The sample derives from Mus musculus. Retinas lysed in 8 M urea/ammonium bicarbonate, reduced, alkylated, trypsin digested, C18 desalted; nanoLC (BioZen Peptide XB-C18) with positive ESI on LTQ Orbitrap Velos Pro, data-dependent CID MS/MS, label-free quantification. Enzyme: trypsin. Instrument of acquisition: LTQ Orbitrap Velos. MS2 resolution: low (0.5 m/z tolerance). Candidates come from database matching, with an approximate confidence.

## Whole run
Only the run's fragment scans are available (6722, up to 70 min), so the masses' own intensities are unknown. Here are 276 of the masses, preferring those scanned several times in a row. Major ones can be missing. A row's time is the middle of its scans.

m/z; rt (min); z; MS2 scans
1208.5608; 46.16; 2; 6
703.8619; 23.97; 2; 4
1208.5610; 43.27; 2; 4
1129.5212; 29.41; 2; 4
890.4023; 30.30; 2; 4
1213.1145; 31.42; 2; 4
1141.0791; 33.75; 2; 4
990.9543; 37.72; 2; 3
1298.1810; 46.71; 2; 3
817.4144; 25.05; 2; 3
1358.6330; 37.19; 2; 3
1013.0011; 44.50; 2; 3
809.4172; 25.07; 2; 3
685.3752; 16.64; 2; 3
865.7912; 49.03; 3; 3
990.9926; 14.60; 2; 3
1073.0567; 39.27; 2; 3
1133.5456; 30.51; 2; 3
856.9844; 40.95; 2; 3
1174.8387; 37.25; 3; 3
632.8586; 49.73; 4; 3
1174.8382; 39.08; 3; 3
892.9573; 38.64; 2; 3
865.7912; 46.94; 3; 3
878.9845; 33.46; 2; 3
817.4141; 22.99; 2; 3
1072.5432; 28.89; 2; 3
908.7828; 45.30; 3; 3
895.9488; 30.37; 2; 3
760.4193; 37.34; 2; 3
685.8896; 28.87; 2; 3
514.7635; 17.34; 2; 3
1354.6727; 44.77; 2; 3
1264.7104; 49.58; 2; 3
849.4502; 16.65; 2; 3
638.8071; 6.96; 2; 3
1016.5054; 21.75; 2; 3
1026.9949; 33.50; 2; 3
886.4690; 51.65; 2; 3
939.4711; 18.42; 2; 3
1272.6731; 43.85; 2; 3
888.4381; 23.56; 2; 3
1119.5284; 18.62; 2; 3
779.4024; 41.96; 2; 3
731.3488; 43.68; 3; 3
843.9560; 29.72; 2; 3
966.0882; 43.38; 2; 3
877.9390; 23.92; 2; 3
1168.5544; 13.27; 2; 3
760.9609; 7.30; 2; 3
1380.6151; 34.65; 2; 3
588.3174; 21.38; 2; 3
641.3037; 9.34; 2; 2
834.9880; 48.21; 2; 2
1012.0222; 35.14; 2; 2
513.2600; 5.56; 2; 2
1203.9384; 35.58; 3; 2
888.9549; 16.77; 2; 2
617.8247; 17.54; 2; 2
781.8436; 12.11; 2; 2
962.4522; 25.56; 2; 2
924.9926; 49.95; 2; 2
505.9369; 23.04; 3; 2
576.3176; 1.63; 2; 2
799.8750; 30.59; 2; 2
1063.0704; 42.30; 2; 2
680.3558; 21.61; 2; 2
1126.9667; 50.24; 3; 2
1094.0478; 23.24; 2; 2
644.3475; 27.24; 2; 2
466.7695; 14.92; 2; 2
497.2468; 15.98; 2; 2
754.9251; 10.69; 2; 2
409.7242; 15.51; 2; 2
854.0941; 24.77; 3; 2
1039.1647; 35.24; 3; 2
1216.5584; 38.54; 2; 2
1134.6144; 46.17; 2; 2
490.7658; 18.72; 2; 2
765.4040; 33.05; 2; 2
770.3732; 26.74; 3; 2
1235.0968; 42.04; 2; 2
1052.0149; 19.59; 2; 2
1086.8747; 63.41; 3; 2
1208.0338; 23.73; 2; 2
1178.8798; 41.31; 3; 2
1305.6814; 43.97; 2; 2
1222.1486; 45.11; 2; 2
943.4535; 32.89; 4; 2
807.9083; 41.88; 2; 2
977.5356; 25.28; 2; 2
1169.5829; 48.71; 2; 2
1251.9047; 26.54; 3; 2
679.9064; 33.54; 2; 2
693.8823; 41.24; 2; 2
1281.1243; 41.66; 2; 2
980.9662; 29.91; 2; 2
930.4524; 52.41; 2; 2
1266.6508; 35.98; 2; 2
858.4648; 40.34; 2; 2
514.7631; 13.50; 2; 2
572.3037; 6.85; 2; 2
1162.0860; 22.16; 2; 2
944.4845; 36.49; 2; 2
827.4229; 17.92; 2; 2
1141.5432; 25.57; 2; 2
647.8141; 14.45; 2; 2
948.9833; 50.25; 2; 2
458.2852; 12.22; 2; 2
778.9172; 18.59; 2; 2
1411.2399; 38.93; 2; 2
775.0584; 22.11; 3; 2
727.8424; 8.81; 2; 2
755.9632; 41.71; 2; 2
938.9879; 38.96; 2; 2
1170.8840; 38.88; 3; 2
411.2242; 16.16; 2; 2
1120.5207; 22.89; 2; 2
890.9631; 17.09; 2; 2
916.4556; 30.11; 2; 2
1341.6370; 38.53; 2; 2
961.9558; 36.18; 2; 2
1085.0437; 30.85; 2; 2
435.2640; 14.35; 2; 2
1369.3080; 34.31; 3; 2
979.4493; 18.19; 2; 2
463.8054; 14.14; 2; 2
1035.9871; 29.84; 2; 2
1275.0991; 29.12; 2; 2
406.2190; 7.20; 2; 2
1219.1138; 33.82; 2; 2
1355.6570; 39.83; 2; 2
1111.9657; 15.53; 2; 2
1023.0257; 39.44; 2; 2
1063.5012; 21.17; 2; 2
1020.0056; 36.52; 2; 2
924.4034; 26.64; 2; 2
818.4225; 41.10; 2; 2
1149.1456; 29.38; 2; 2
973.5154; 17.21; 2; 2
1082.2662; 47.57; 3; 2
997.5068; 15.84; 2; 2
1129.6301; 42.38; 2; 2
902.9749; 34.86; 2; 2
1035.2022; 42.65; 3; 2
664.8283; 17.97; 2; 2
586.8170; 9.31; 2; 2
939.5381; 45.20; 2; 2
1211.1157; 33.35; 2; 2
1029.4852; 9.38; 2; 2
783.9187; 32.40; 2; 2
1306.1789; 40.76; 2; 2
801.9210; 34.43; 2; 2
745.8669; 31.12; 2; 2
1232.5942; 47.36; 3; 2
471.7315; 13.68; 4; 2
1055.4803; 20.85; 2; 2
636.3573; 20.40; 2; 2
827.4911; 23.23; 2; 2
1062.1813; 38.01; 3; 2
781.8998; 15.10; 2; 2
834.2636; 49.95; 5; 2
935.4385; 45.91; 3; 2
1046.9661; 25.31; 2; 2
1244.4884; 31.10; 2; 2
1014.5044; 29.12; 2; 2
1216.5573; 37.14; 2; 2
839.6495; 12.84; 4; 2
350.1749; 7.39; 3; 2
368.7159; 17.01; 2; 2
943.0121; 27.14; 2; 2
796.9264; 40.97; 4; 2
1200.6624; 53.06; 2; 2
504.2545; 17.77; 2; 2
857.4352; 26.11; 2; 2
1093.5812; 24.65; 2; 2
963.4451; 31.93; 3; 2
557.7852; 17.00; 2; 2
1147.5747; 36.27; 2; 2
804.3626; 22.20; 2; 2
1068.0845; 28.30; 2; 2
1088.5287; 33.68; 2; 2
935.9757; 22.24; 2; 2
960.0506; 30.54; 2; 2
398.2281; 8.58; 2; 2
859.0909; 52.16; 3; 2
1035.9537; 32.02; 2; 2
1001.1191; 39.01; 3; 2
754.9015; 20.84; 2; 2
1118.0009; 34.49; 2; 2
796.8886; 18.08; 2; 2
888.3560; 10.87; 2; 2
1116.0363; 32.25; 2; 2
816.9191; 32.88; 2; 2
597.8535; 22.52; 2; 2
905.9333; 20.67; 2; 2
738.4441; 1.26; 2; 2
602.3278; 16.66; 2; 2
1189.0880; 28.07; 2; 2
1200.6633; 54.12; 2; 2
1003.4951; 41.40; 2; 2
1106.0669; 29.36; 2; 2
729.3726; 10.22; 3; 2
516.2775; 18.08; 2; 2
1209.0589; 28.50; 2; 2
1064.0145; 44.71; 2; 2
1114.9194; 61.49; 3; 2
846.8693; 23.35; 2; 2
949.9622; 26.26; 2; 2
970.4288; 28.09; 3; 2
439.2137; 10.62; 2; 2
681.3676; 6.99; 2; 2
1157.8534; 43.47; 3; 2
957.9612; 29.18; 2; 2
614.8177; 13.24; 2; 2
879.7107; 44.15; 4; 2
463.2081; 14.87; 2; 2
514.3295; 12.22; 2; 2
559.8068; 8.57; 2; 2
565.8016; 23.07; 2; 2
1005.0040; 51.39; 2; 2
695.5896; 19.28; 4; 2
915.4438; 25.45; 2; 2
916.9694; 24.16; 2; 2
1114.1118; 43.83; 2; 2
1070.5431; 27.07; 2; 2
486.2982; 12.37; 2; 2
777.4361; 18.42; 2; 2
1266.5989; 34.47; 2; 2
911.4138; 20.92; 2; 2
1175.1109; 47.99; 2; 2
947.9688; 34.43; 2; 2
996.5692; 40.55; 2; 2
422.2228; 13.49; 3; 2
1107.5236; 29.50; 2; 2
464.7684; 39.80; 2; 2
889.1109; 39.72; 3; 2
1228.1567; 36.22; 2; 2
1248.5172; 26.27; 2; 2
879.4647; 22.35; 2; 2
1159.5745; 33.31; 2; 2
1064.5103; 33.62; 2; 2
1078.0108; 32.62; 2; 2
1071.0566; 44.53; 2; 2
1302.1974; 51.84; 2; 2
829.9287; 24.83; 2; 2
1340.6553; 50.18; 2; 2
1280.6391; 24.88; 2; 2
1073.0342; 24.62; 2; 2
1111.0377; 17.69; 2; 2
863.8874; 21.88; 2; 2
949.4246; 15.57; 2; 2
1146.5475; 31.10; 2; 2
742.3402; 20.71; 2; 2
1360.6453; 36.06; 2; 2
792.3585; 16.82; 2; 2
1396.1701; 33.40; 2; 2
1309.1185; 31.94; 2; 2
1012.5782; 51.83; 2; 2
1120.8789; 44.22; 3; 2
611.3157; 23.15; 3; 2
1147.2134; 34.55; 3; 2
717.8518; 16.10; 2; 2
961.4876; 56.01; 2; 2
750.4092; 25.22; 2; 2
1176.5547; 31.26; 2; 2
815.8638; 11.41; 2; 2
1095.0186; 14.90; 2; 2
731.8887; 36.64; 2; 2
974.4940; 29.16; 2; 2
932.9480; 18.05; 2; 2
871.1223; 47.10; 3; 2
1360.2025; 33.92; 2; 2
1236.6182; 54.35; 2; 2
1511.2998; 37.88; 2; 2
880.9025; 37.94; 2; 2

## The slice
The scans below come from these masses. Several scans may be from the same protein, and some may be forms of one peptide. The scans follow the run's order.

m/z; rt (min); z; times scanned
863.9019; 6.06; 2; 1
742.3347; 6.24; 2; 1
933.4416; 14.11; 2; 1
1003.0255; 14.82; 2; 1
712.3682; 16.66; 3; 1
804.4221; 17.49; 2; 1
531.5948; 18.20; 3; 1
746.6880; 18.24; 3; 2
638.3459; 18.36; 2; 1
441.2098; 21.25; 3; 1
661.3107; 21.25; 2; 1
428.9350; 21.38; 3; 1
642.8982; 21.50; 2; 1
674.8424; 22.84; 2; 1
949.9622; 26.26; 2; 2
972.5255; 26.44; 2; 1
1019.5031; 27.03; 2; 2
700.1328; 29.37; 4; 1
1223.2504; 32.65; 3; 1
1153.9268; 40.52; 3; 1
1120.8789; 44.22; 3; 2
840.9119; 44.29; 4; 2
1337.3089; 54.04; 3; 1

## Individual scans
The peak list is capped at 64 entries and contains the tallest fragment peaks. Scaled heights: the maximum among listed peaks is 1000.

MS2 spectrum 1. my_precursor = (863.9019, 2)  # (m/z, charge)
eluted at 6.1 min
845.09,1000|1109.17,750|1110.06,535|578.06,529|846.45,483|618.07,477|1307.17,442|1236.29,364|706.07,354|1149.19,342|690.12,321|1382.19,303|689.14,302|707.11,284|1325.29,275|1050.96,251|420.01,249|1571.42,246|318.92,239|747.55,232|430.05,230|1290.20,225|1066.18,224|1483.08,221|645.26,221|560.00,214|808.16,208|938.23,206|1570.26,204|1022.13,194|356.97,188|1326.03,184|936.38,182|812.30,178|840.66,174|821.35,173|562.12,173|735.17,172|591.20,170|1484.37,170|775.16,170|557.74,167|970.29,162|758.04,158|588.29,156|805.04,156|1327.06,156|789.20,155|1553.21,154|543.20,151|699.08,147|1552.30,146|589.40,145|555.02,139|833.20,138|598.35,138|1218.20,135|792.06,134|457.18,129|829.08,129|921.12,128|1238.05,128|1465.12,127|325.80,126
Proposed peptide: SRTGSESSQTGASATSGR
Certainty: confident, 99%
Peak labels: 318.92: y_3, 420.01: y_4, 555.02: y_12^2+, 560.00: y_6-18, 578.06: y_6, 618.07: b_6, 706.07: y_8, 775.16: b_8-17, 792.06: b_8, 1022.13: y_11, 1109.17: y_12, 1110.06: y_12 iso1, 1149.19: b_12, 1218.20: b_13-18, 1236.29: b_13, 1290.20: b_14-17, 1325.29: y_14, 1382.19: y_15, 1552.30: b_17, 1553.21: b_17 iso1

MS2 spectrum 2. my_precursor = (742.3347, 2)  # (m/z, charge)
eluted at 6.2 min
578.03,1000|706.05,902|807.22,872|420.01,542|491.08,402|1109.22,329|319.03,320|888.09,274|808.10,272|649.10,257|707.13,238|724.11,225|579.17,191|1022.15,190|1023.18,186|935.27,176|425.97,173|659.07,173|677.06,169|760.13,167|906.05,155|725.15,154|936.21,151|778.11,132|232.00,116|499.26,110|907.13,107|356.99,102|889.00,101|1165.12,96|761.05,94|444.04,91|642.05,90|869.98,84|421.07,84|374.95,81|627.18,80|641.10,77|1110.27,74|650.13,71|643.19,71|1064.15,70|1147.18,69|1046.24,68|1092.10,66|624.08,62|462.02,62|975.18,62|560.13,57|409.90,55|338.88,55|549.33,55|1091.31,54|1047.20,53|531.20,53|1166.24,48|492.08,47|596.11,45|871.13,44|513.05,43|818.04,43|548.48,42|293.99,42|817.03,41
Against scan 1, the neutral mass is about 243.13 Da lighter. Recurring here: that scan's y_3, y_4, y_6, y_8, y_11 and y_12. Moved by the same mass: scan 1's b_6 to 374.95 (b_4 here), b_12 to 906.05 (b_10 here).
Proposed peptide: TGSESSQTGASATSGR
Certainty: confident, 99%
Peak labels: 232.00: y_2, 319.03: y_3, 356.99: b_4-18, 374.95: b_4, 420.01: y_4, 421.07: y_4 iso1, 444.04: b_5-18, 462.02: b_5, 491.08: y_5, 492.08: y_5 iso1, 560.13: y_6-18, 578.03: y_6, 579.17: y_6 iso1, 649.10: y_7, 650.13: y_7 iso1, 659.07: b_7-18, 677.06: b_7, 706.05: y_8, 707.13: y_8 iso1, 760.13: b_8-18, 778.11: b_8, 807.22: y_9, 808.10: y_9 iso1, 818.04: b_9-17, 888.09: b_10-18, 889.00: b_10-18 iso1, 906.05: b_10, 907.13: b_10 iso1, 935.27: y_10, 975.18: b_11-18, 1022.15: y_11, 1046.24: b_12-18, 1064.15: b_12, 1091.31: y_12-18, 1109.22: y_12, 1110.27: y_12 iso1

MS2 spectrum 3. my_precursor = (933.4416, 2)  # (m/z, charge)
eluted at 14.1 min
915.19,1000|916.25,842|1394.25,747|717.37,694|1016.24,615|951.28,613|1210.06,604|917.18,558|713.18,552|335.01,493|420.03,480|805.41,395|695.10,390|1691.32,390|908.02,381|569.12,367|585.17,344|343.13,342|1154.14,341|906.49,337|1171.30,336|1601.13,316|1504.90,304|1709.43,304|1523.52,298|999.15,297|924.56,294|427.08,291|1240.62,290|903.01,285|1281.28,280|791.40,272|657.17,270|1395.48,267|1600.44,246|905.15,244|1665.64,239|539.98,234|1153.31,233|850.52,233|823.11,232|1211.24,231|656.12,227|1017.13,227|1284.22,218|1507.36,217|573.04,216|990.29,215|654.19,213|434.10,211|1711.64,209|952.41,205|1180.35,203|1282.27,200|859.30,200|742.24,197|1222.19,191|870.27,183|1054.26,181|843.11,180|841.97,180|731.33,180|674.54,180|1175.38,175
Proposed peptide: VSRELAGHTGYLSC(+57.02)C(+57.02)R
Certainty: confident, 99%
Peak labels: 335.01: y_2, 343.13: b_3, 585.17: b_5, 656.12: b_6, 695.10: y_5, 713.18: b_7, 915.19: y_7, 924.56: precursor-18^2+, 951.28: b_9, 952.41: b_9 iso1, 990.29: b_10-18, 999.15: y_8-17, 1016.24: y_8, 1017.13: y_8 iso1, 1153.31: y_9, 1171.30: b_11, 1281.28: y_11, 1282.27: y_11 iso1, 1394.25: y_12, 1523.52: y_13

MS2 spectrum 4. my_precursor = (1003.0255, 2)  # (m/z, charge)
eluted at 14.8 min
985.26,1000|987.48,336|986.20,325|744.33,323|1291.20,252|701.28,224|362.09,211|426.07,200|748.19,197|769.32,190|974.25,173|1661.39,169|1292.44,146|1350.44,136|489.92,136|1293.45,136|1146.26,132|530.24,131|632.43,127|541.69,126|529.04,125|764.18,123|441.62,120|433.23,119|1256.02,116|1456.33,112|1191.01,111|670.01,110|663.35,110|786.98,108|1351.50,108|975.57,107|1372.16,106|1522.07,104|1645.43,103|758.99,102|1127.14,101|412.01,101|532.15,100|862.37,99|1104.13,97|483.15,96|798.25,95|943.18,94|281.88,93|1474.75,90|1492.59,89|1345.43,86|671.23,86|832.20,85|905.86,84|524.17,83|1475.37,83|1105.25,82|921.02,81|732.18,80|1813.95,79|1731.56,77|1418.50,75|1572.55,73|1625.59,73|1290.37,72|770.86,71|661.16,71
Proposed peptide: ETKEVQTSELKAEVASQK
Certainty: fairly confident, 90%
Peak labels: 362.09: y_3, 433.23: y_4, 532.15: y_5, 661.16: y_6, 732.18: y_7, 786.98: b_14^2+, 798.25: b_7-18, 1418.50: y_13, 1572.55: b_14, 1625.59: b_15-18

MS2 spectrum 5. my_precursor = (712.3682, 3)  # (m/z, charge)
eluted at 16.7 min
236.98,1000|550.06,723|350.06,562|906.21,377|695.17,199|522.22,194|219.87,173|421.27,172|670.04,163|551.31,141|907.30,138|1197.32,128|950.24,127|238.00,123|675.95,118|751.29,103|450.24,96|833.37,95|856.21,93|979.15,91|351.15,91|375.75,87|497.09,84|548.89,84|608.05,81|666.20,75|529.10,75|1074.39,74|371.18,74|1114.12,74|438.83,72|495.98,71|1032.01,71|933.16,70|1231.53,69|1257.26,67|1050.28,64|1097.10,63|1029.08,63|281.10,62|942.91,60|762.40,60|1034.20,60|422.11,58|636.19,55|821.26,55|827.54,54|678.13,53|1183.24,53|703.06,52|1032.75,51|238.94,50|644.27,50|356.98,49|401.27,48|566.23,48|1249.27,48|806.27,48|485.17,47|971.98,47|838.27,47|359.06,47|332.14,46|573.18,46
Proposed peptide: VHLAEPSGDPAKEC(+57.02)KEIVR
Certainty: confident, 99%
Peak labels: 236.98: b_2, 332.14: b_3-18, 350.06: b_3, 351.15: b_3 iso1, 421.27: b_4, 422.11: b_4 iso1, 497.09: y_13^3+, 522.22: a_5 or y_8-18^2+, 550.06: b_5, 644.27: y_5, 666.20: b_13^2+, 906.21: b_9, 907.30: b_9 iso1, 950.24: y_17^2+, 1074.39: b_11

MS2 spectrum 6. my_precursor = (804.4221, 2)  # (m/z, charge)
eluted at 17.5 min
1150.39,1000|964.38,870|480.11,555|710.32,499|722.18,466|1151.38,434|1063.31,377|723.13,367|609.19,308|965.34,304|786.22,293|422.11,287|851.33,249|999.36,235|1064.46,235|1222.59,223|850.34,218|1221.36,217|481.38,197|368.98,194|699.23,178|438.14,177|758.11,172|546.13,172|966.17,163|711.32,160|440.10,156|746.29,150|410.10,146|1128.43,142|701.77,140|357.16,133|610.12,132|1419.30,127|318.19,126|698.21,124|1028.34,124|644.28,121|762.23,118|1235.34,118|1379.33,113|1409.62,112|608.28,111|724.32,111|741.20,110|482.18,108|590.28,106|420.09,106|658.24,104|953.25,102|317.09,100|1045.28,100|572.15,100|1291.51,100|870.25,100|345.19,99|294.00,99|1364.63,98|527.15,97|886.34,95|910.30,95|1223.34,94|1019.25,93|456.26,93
Proposed peptide: TSPTASVNKIEYAAR
Certainty: confident, 99%
Peak labels: 317.09: y_3, 368.98: b_4-18, 440.10: b_5-18, 480.11: y_4, 527.15: b_6-18, 609.19: y_5, 610.12: y_5 iso1, 644.28: b_7, 710.32: y_13^2+, 722.18: y_6, 741.20: b_8-17, 758.11: b_8, 850.34: y_7, 886.34: b_9, 964.38: y_8, 965.34: y_8 iso1, 999.36: b_10, 1063.31: y_9, 1064.46: y_9 iso1, 1128.43: b_11, 1150.39: y_10, 1151.38: y_10 iso1, 1221.36: y_11, 1291.51: b_12

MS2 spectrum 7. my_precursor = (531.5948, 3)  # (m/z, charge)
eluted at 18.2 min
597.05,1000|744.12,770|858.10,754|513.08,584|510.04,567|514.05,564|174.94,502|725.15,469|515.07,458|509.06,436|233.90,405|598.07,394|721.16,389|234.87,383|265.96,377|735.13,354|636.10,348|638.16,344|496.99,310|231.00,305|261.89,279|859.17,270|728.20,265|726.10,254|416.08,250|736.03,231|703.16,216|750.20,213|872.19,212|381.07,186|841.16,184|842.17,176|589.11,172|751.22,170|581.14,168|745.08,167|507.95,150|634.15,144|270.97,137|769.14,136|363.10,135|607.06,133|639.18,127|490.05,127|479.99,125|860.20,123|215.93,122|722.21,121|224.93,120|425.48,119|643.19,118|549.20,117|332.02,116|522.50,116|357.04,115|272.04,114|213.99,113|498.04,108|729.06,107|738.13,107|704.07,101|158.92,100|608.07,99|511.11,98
Proposed peptide: HPDASVNFSEFSKK
Certainty: tentative, 60%
Could also be: KHPDASVNFSEFSK (doubtful, 30%)
Peak labels for the leading candidate: 490.05: b_5-18, 507.95: b_5, 509.06: y_4, 589.11: b_6-18, 607.06: b_6, 638.16: y_5, 639.18: y_5 iso1, 703.16: b_7-18, 704.07: b_7-18 iso1, 721.16: b_7, 722.21: b_7 iso1, 725.15: y_6, 726.10: y_6 iso1, 728.20: y_13^2+, 872.19: y_7

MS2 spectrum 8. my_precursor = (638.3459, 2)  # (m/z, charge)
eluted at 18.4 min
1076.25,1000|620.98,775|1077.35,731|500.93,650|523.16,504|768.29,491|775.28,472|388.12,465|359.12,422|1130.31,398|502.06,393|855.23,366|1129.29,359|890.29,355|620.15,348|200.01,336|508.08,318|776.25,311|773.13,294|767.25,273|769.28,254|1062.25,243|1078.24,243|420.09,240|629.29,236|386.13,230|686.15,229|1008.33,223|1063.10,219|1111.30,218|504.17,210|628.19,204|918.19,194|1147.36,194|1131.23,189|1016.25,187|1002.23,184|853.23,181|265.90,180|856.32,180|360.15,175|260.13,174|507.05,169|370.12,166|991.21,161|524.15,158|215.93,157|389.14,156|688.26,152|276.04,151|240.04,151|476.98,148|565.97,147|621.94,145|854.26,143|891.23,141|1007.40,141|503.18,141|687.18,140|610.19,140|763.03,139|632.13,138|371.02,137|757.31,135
Proposed peptide: AKWDSWNKLK
Certainty: confident, 99%
Peak labels: 200.01: b_2, 260.13: y_2, 370.12: y_3-18, 386.13: b_3, 388.12: y_3, 389.14: y_3 iso1, 500.93: b_4, 629.29: precursor-18^2+, 688.26: y_5, 757.31: y_6-18 or b_6-17, 775.28: y_6, 890.29: y_7, 891.23: y_7 iso1, 1016.25: b_8, 1076.25: y_8, 1077.35: y_8 iso1, 1111.30: b_9-18, 1129.29: b_9

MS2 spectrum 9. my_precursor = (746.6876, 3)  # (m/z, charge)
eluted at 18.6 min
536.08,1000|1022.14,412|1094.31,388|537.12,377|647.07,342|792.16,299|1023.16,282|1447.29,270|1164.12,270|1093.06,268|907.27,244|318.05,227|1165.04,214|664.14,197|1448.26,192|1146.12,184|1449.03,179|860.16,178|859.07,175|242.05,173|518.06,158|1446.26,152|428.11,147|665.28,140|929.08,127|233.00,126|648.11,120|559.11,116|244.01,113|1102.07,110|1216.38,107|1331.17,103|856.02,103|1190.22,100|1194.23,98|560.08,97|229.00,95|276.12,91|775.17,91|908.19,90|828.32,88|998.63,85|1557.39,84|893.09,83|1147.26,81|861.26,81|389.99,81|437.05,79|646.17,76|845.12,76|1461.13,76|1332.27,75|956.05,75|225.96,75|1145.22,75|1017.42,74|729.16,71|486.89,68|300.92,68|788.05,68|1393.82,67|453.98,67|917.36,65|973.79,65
Proposed peptide: KLGEMWNNTAADDKQPYEK
Certainty: confident, 99%
Peak labels: 242.05: b_2, 276.12: y_2, 428.11: b_4, 453.98: y_7^2+, 486.89: b_8^2+, 518.06: y_4-18, 536.08: y_4, 537.12: y_4 iso1, 559.11: b_5, 646.17: y_5-18, 647.07: y_16^3+ or y_5-17, 664.14: y_5, 775.17: y_6-17, 788.05: b_14^2+, 792.16: y_6, 859.07: b_7, 907.27: y_7, 908.19: y_7 iso1, 998.63: y_17^2+, 1022.14: y_8, 1023.16: y_8 iso1, 1093.06: y_9, 1145.22: b_10, 1164.12: y_10, 1165.04: y_10 iso1, 1216.38: b_11, 1446.26: b_13

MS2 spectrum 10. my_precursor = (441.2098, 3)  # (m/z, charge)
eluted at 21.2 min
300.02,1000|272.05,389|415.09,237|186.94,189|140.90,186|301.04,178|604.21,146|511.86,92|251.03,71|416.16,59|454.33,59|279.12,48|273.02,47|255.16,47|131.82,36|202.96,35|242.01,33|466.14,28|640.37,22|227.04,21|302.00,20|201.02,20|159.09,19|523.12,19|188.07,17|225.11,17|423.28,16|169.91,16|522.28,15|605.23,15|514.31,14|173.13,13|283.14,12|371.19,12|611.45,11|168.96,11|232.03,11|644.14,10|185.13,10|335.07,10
Proposed peptide: LWDVREGMC(+57.02)R
Certainty: fairly confident, 95%
Peak labels: 272.05: a_2, 300.02: b_2, 415.09: b_3, 416.16: b_3 iso1, 454.33: y_7^2+, 466.14: y_3, 511.86: y_8^2+

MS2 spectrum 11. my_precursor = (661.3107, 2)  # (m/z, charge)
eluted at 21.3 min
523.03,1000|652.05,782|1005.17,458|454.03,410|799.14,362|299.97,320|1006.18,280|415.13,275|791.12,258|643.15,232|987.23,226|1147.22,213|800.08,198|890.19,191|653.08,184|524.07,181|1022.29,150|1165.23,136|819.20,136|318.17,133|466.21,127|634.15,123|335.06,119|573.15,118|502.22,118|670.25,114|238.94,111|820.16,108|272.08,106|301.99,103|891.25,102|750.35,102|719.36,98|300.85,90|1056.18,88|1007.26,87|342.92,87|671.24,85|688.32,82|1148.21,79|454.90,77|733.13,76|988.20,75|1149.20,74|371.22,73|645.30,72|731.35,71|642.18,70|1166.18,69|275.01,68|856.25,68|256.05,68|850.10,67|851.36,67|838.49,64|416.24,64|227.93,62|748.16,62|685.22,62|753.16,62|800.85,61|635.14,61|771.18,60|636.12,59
The same neutral mass as scan 10, in a different charge state and at about the same time. Shared peaks include that scan's b_2, b_3, y_3 and y_7^2+.
Proposed peptide: LWDVREGMC(+57.02)R
Certainty: confident, 99%
Peak labels: 272.08: a_2, 299.97: b_2, 335.06: y_2, 415.13: b_3, 416.24: b_3 iso1, 454.03: y_7^2+, 466.21: y_3, 523.03: y_4, 524.07: y_4 iso1, 634.15: y_5-18, 642.18: a_5, 670.25: b_5, 771.18: a_6, 791.12: y_6-17, 799.14: b_6, 800.08: b_6 iso1, 856.25: b_7, 890.19: y_7-17, 891.25: y_7-17 iso1, 987.23: b_8, 988.20: b_8 iso1, 1005.17: y_8-17, 1006.18: y_8-17 iso1, 1022.29: y_8, 1147.22: b_9, 1148.21: b_9 iso1

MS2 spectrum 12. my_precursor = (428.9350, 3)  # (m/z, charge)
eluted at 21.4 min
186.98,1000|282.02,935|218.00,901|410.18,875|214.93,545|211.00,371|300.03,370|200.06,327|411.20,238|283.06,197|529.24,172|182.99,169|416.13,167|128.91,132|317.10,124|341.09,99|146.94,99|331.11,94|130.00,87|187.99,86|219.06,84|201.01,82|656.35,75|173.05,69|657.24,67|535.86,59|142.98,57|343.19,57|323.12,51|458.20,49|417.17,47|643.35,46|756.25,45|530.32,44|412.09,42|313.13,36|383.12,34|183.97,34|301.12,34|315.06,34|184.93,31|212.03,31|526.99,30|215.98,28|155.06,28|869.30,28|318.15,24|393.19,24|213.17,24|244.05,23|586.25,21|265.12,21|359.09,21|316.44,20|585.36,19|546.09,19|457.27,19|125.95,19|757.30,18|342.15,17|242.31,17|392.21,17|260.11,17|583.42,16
Proposed peptide: TIQDKGILVGIK
Certainty: confident, 99%
Peak labels: 128.91: y_1-18, 146.94: y_1, 186.98: a_2, 214.93: b_2, 260.11: y_2, 265.12: y_5^2+, 300.03: y_3-17, 317.10: y_3, 343.19: b_3, 416.13: y_4, 417.17: y_4 iso1, 458.20: b_4, 529.24: y_5, 530.32: y_5 iso1, 535.86: y_10^2+, 586.25: b_5, 643.35: b_6, 756.25: b_7, 757.30: b_7 iso1, 869.30: b_8

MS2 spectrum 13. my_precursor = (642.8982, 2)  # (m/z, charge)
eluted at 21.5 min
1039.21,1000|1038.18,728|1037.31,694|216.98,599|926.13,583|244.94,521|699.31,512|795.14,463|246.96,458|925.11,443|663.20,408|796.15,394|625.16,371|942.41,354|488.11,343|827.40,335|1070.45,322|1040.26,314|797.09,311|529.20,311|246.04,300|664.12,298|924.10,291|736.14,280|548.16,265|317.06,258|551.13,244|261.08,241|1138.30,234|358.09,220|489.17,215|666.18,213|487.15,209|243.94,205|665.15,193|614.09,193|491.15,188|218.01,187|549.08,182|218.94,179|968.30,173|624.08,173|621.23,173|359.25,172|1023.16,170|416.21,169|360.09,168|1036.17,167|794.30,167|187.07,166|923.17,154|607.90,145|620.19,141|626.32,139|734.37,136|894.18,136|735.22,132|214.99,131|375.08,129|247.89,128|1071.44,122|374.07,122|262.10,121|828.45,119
Same neutral mass as scan 12, in a different charge state and at about the same time. Recurring here: scan 12's b_2, y_3, y_4 and y_5.
Proposed peptide: TIQDKGILVGIK
Certainty: confident, 99%
Peak labels: 187.07: a_2, 214.99: b_2, 317.06: y_3, 416.21: y_4, 529.20: y_5, 625.16: b_6-18, 626.32: b_6-18 iso1, 699.31: y_7, 827.40: y_8, 828.45: y_8 iso1, 942.41: y_9, 968.30: b_9, 1070.45: y_10, 1071.44: y_10 iso1

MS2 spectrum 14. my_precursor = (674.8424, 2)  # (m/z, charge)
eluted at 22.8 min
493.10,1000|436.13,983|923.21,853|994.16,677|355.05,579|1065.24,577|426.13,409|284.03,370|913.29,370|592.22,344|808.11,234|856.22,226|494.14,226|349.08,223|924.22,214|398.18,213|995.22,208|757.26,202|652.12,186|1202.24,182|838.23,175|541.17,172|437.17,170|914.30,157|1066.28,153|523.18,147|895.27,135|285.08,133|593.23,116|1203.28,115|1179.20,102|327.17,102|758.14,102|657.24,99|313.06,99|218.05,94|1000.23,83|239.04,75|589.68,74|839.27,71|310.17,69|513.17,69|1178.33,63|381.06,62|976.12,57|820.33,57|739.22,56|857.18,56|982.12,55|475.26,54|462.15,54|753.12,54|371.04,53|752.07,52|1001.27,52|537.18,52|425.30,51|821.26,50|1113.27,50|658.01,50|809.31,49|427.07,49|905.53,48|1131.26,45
Proposed peptide: GILAADESVGSMAK
Certainty: confident, 99%
Peak labels: 218.05: y_2, 284.03: b_3, 327.17: a_4, 349.08: y_3, 355.05: b_4, 398.18: a_5, 426.13: b_5, 427.07: b_5 iso1, 436.13: y_4, 437.17: y_4 iso1, 462.15: y_9^2+, 493.10: y_5, 494.14: y_5 iso1, 513.17: a_6, 523.18: b_6-18, 541.17: b_6, 589.68: y_12^2+, 592.22: y_6, 593.23: y_6 iso1, 652.12: b_7-18, 739.22: b_8-18, 757.26: b_8, 758.14: b_8 iso1, 808.11: y_8, 809.31: y_8 iso1, 838.23: b_9-18, 856.22: b_9, 857.18: b_9 iso1, 895.27: b_10-18, 913.29: b_10, 914.30: b_10 iso1, 923.21: y_9, 924.22: y_9 iso1, 994.16: y_10, 995.22: y_10 iso1, 1000.23: b_11, 1001.27: b_11 iso1, 1065.24: y_11, 1066.28: y_11 iso1, 1113.27: b_12-18, 1131.26: b_12, 1178.33: y_12

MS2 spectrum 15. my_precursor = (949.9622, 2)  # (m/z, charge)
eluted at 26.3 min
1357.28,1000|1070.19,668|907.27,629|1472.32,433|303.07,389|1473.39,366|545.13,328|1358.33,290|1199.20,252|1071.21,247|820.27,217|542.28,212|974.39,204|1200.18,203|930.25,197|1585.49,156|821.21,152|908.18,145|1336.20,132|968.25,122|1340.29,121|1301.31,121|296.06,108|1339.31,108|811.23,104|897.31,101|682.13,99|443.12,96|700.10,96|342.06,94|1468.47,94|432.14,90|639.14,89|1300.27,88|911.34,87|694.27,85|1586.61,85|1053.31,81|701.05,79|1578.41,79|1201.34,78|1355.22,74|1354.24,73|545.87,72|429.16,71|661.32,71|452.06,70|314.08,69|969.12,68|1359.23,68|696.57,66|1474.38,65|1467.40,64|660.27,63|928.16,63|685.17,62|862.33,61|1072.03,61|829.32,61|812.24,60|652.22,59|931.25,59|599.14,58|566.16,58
Proposed peptide: VTLLDGTEYSC(+57.02)DLEKR
Certainty: confident, 99%
Peak labels: 296.06: b_3-18, 303.07: y_2, 314.08: b_3, 432.14: y_3, 542.28: b_5, 545.13: y_4, 599.14: b_6, 660.27: y_5, 682.13: b_7-18, 700.10: b_7, 811.23: b_8-18, 812.24: b_8-18 iso1, 820.27: y_6, 829.32: b_8, 907.27: y_7, 908.18: y_7 iso1, 974.39: b_9-18, 1053.31: y_8-17, 1070.19: y_8, 1071.21: y_8 iso1, 1199.20: y_9, 1200.18: y_9 iso1, 1300.27: y_10, 1339.31: y_11-18, 1340.29: y_11-17, 1354.24: b_12, 1355.22: b_12 iso1, 1357.28: y_11, 1358.33: y_11 iso1, 1467.40: b_13, 1472.32: y_12, 1473.39: y_12 iso1, 1578.41: b_14-18, 1585.49: y_13, 1586.61: y_13 iso1

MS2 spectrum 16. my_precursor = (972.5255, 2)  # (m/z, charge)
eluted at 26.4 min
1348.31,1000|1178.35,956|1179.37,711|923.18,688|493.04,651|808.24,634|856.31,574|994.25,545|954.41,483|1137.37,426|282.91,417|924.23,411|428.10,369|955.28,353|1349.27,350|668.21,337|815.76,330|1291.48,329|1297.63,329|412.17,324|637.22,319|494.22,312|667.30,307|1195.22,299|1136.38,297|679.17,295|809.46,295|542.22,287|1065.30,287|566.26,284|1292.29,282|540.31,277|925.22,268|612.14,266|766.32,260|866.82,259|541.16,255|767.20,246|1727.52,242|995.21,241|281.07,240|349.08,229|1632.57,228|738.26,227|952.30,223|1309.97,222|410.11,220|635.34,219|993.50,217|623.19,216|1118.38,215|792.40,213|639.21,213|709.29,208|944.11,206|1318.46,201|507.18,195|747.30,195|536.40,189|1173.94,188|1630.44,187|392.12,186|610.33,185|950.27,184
Against scan 14, this peptide measures about 595.37 Da heavier. The peaks in common include scan 14's y_3, y_5, y_8, y_9, y_10, y_11 and y_12. Shifted by that mass: scan 14's b_4 to 950.27 (b_10 here), b_6 to 1136.38 (b_12 here).
Proposed peptide: IVTPGKGILAADESVGSMAK
Certainty: confident, 99%
Peak labels: 349.08: y_3, 493.04: y_5, 635.34: b_7-18, 679.17: y_7, 738.26: a_8, 766.32: b_8, 808.24: y_8, 815.76: y_17^2+, 923.18: y_9, 924.23: y_9 iso1, 950.27: b_10, 993.50: a_11, 994.25: y_10, 995.21: y_10 iso1, 1065.30: y_11, 1118.38: b_12-18, 1136.38: b_12, 1178.35: y_12, 1179.37: y_12 iso1, 1291.48: y_13, 1292.29: y_13 iso1, 1348.31: y_14, 1349.27: y_14 iso1

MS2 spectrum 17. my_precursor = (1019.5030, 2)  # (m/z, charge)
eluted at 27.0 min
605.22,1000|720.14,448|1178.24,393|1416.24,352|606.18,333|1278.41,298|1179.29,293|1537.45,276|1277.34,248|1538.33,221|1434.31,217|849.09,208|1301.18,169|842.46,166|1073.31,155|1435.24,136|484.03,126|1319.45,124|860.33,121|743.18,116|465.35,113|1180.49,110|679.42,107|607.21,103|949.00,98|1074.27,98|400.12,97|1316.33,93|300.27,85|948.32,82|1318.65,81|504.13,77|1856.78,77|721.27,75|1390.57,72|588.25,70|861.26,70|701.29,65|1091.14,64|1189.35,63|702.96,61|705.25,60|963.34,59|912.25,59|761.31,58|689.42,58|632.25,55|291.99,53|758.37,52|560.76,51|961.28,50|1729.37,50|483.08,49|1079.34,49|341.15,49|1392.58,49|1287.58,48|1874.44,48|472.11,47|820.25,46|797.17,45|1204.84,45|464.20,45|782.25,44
Proposed peptide: no peptide assigned

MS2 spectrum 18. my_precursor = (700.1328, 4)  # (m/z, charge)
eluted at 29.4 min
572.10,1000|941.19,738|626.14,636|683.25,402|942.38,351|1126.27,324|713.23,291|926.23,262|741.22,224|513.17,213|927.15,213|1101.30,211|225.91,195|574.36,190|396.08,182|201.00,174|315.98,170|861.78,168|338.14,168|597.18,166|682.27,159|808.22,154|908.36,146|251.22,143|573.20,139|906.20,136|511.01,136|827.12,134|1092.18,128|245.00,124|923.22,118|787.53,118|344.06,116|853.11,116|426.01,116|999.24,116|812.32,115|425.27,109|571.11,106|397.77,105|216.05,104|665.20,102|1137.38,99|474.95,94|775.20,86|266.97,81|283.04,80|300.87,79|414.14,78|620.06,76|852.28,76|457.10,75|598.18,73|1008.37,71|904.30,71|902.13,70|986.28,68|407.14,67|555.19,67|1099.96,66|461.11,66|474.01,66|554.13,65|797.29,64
Proposed peptide: unknown

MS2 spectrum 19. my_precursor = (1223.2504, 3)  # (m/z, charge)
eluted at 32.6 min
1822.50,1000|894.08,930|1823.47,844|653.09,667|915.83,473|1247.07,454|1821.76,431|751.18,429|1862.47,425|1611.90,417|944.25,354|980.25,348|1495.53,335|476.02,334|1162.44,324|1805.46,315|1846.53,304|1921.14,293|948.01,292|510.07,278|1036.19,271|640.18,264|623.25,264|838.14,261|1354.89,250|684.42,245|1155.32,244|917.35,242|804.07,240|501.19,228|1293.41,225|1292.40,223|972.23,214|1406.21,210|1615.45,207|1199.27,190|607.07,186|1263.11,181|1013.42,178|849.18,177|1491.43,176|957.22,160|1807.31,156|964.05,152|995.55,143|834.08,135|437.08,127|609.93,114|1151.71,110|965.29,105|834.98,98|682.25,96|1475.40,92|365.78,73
Proposed peptide: IMQQMSDHRYDKLTVPDDMAANC(+57.02)IYLNIPSK
Certainty: fairly confident, 90%
Peak labels: 501.19: b_4, 1475.40: y_25^2+, 1821.76: y_16, 1921.14: y_17

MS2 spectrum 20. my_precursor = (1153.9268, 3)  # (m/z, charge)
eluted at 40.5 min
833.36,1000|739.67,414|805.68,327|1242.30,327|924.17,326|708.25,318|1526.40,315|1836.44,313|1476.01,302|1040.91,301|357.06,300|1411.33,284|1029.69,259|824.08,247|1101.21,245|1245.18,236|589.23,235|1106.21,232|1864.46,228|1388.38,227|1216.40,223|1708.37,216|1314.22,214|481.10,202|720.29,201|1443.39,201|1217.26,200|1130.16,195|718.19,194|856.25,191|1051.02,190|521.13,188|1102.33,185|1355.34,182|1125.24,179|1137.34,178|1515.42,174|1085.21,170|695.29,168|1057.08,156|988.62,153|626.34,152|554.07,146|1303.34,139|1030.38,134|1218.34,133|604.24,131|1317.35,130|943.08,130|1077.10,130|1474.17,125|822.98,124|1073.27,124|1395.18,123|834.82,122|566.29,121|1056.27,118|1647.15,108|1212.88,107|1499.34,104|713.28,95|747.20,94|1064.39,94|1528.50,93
Proposed peptide: LKDHLLIPVSNSEMEKVDGLLTC(+57.02)C(+57.02)SVFINK
Certainty: fairly confident, 90%
Peak labels: 357.06: b_3, 521.13: y_4, 589.23: b_5-18, 720.29: b_6, 833.36: b_7, 1029.69: b_9 or b_27^3+, 1101.21: b_20-18^2+, 1216.40: y_21^2+, 1314.22: y_23^2+, 1526.40: y_13

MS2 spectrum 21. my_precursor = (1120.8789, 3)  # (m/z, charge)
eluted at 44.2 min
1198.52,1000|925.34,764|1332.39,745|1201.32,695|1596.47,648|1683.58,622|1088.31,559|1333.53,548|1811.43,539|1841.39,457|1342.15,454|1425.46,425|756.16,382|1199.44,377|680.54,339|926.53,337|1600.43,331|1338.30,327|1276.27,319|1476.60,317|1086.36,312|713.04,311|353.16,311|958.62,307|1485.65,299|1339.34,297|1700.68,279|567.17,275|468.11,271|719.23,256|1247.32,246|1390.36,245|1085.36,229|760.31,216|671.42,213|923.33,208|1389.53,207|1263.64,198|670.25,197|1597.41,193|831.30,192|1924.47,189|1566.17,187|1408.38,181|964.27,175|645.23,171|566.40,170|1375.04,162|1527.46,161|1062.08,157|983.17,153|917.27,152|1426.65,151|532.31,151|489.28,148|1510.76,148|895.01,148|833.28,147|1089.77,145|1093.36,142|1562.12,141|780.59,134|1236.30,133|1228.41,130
Proposed peptide: LFDLRADQELMTYSHDNIIC(+57.02)GITSVSFSK
Certainty: confident, 99%
Peak labels: 468.11: y_4, 489.28: b_4, 567.17: y_5, 645.23: b_5, 831.30: b_7, 833.28: b_14-18^2+, 925.34: y_9, 926.53: y_9 iso1, 964.27: y_17^2+, 1085.36: y_10, 1088.31: b_9, 1198.52: y_11, 1199.44: y_11 iso1, 1201.32: b_10 or y_21^2+, 1247.32: b_21^2+, 1332.39: b_11, 1333.53: b_11 iso1, 1408.38: y_13-17, 1425.46: y_13, 1426.65: y_13 iso1, 1596.47: b_13, 1597.41: b_13 iso1, 1683.58: b_14

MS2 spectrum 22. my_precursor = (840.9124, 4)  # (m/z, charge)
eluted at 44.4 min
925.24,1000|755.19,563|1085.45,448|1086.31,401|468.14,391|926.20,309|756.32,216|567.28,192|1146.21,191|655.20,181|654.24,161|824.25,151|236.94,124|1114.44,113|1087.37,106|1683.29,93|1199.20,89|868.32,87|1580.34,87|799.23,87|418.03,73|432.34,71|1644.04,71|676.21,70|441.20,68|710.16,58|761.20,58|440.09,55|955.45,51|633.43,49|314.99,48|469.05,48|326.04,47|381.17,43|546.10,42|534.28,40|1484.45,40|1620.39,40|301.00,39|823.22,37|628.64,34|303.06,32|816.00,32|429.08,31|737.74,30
The same neutral mass as scan 21, at another charge and at about the same time. Recurring here: scan 21's y_4, y_5, y_9 and y_10.
Proposed peptide: LFDLRADQELMTYSHDNIIC(+57.02)GITSVSFSK
Certainty: fairly confident, 90%
Peak labels: 381.17: y_3, 468.14: y_4, 469.05: y_4 iso1, 567.28: y_5, 654.24: y_6, 755.19: y_7, 756.32: y_7 iso1, 799.23: b_13^2+, 868.32: y_8, 925.24: y_9, 926.20: y_9 iso1, 955.45: y_17-18^2+, 1085.45: y_10

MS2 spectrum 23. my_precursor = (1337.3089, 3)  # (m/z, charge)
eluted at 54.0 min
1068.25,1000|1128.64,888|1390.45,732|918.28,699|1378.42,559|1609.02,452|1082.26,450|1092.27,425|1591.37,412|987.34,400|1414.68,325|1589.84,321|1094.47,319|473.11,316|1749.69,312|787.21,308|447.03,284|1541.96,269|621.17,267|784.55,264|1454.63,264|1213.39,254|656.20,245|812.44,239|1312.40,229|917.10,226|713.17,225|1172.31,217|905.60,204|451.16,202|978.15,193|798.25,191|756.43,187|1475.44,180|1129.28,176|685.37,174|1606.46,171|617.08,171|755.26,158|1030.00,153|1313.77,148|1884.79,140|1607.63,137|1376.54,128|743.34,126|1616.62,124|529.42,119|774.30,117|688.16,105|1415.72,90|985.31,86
Proposed peptide: AAIC(+57.02)SGKVEIVAINDPFIDLNYMVYMFQYDSTHGK
Certainty: fairly confident, 90%
Peak labels: 688.16: b_7, 787.21: b_8, 918.28: y_8-17, 1082.26: y_9, 1128.64: b_11, 1213.39: y_10, 1312.40: b_13, 1313.77: y_34^3+, 1376.54: y_11, 1475.44: y_12, 1606.46: y_13, 1607.63: y_13 iso1

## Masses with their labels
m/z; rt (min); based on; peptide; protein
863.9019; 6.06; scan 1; SRTGSESSQTGASATSGR; Eif4b
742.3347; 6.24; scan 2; TGSESSQTGASATSGR; Eif4b
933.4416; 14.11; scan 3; VSRELAGHTGYLSC(+57.02)C(+57.02)R; Gnb1
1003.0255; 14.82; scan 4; ETKEVQTSELKAEVASQK; Epb41l2
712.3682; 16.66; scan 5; VHLAEPSGDPAKEC(+57.02)KEIVR; Phpt1
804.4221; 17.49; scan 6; TSPTASVNKIEYAAR; Fam169a
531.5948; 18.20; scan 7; HPDASVNFSEFSKK (uncertain); Hmgb1, if the peptide is right
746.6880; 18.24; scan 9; KLGEMWNNTAADDKQPYEK; Hmgb1
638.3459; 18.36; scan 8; AKWDSWNKLK; Dbi
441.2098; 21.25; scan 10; LWDVREGMC(+57.02)R; Gnb1
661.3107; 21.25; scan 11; LWDVREGMC(+57.02)R; Gnb1
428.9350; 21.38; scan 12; TIQDKGILVGIK; Aldoc
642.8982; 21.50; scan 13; TIQDKGILVGIK; Aldoc
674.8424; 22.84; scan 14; GILAADESVGSMAK; Aldoc
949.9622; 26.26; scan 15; VTLLDGTEYSC(+57.02)DLEKR; Epb41l2
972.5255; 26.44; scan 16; IVTPGKGILAADESVGSMAK; Aldoc
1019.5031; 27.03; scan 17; unlabelled; -
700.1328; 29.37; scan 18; unlabelled; -
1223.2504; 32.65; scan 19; IMQQMSDHRYDKLTVPDDMAANC(+57.02)IYLNIPSK; Ddah1
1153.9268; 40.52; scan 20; LKDHLLIPVSNSEMEKVDGLLTC(+57.02)C(+57.02)SVFINK; Ddah1
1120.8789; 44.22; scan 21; LFDLRADQELMTYSHDNIIC(+57.02)GITSVSFSK; Gnb1
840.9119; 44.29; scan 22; LFDLRADQELMTYSHDNIIC(+57.02)GITSVSFSK; Gnb1
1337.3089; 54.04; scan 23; AAIC(+57.02)SGKVEIVAINDPFIDLNYMVYMFQYDSTHGK; Gapdh

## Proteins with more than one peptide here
- Scans 1 and 2: 2 peptides of Eukaryotic translation initiation factor 4B (Eif4b, Q8BGD9). These scans cover residues 418-435 of its 611 residues.
- Scans 3, 10, 11, 21 and 22: 3 peptides of Guanine nucleotide-binding protein G(I)/G(S)/G(T) subunit beta-1 (Gnb1, P62874). These scans cover residues 135-150, 210-219 and 252-280 of its 340 residues.
- Scans 4 and 15: 2 peptides of Band 4.1-like protein 2 (Epb41l2, O70318). These scans cover residues 186-203 and 215-230 of its 988 residues.
- Scans 12, 13, 14 and 16: 3 peptides of Fructose-bisphosphate aldolase C (Aldoc, P05063). These scans cover residues 23-42 and 97-108 of its 363 residues.
- Scans 19 and 20: 2 peptides of N(G),N(G)-dimethylarginine dimethylaminohydrolase 1 (Ddah1, Q9CWS0). These scans cover residues 200-230 and 252-281 of its 285 residues.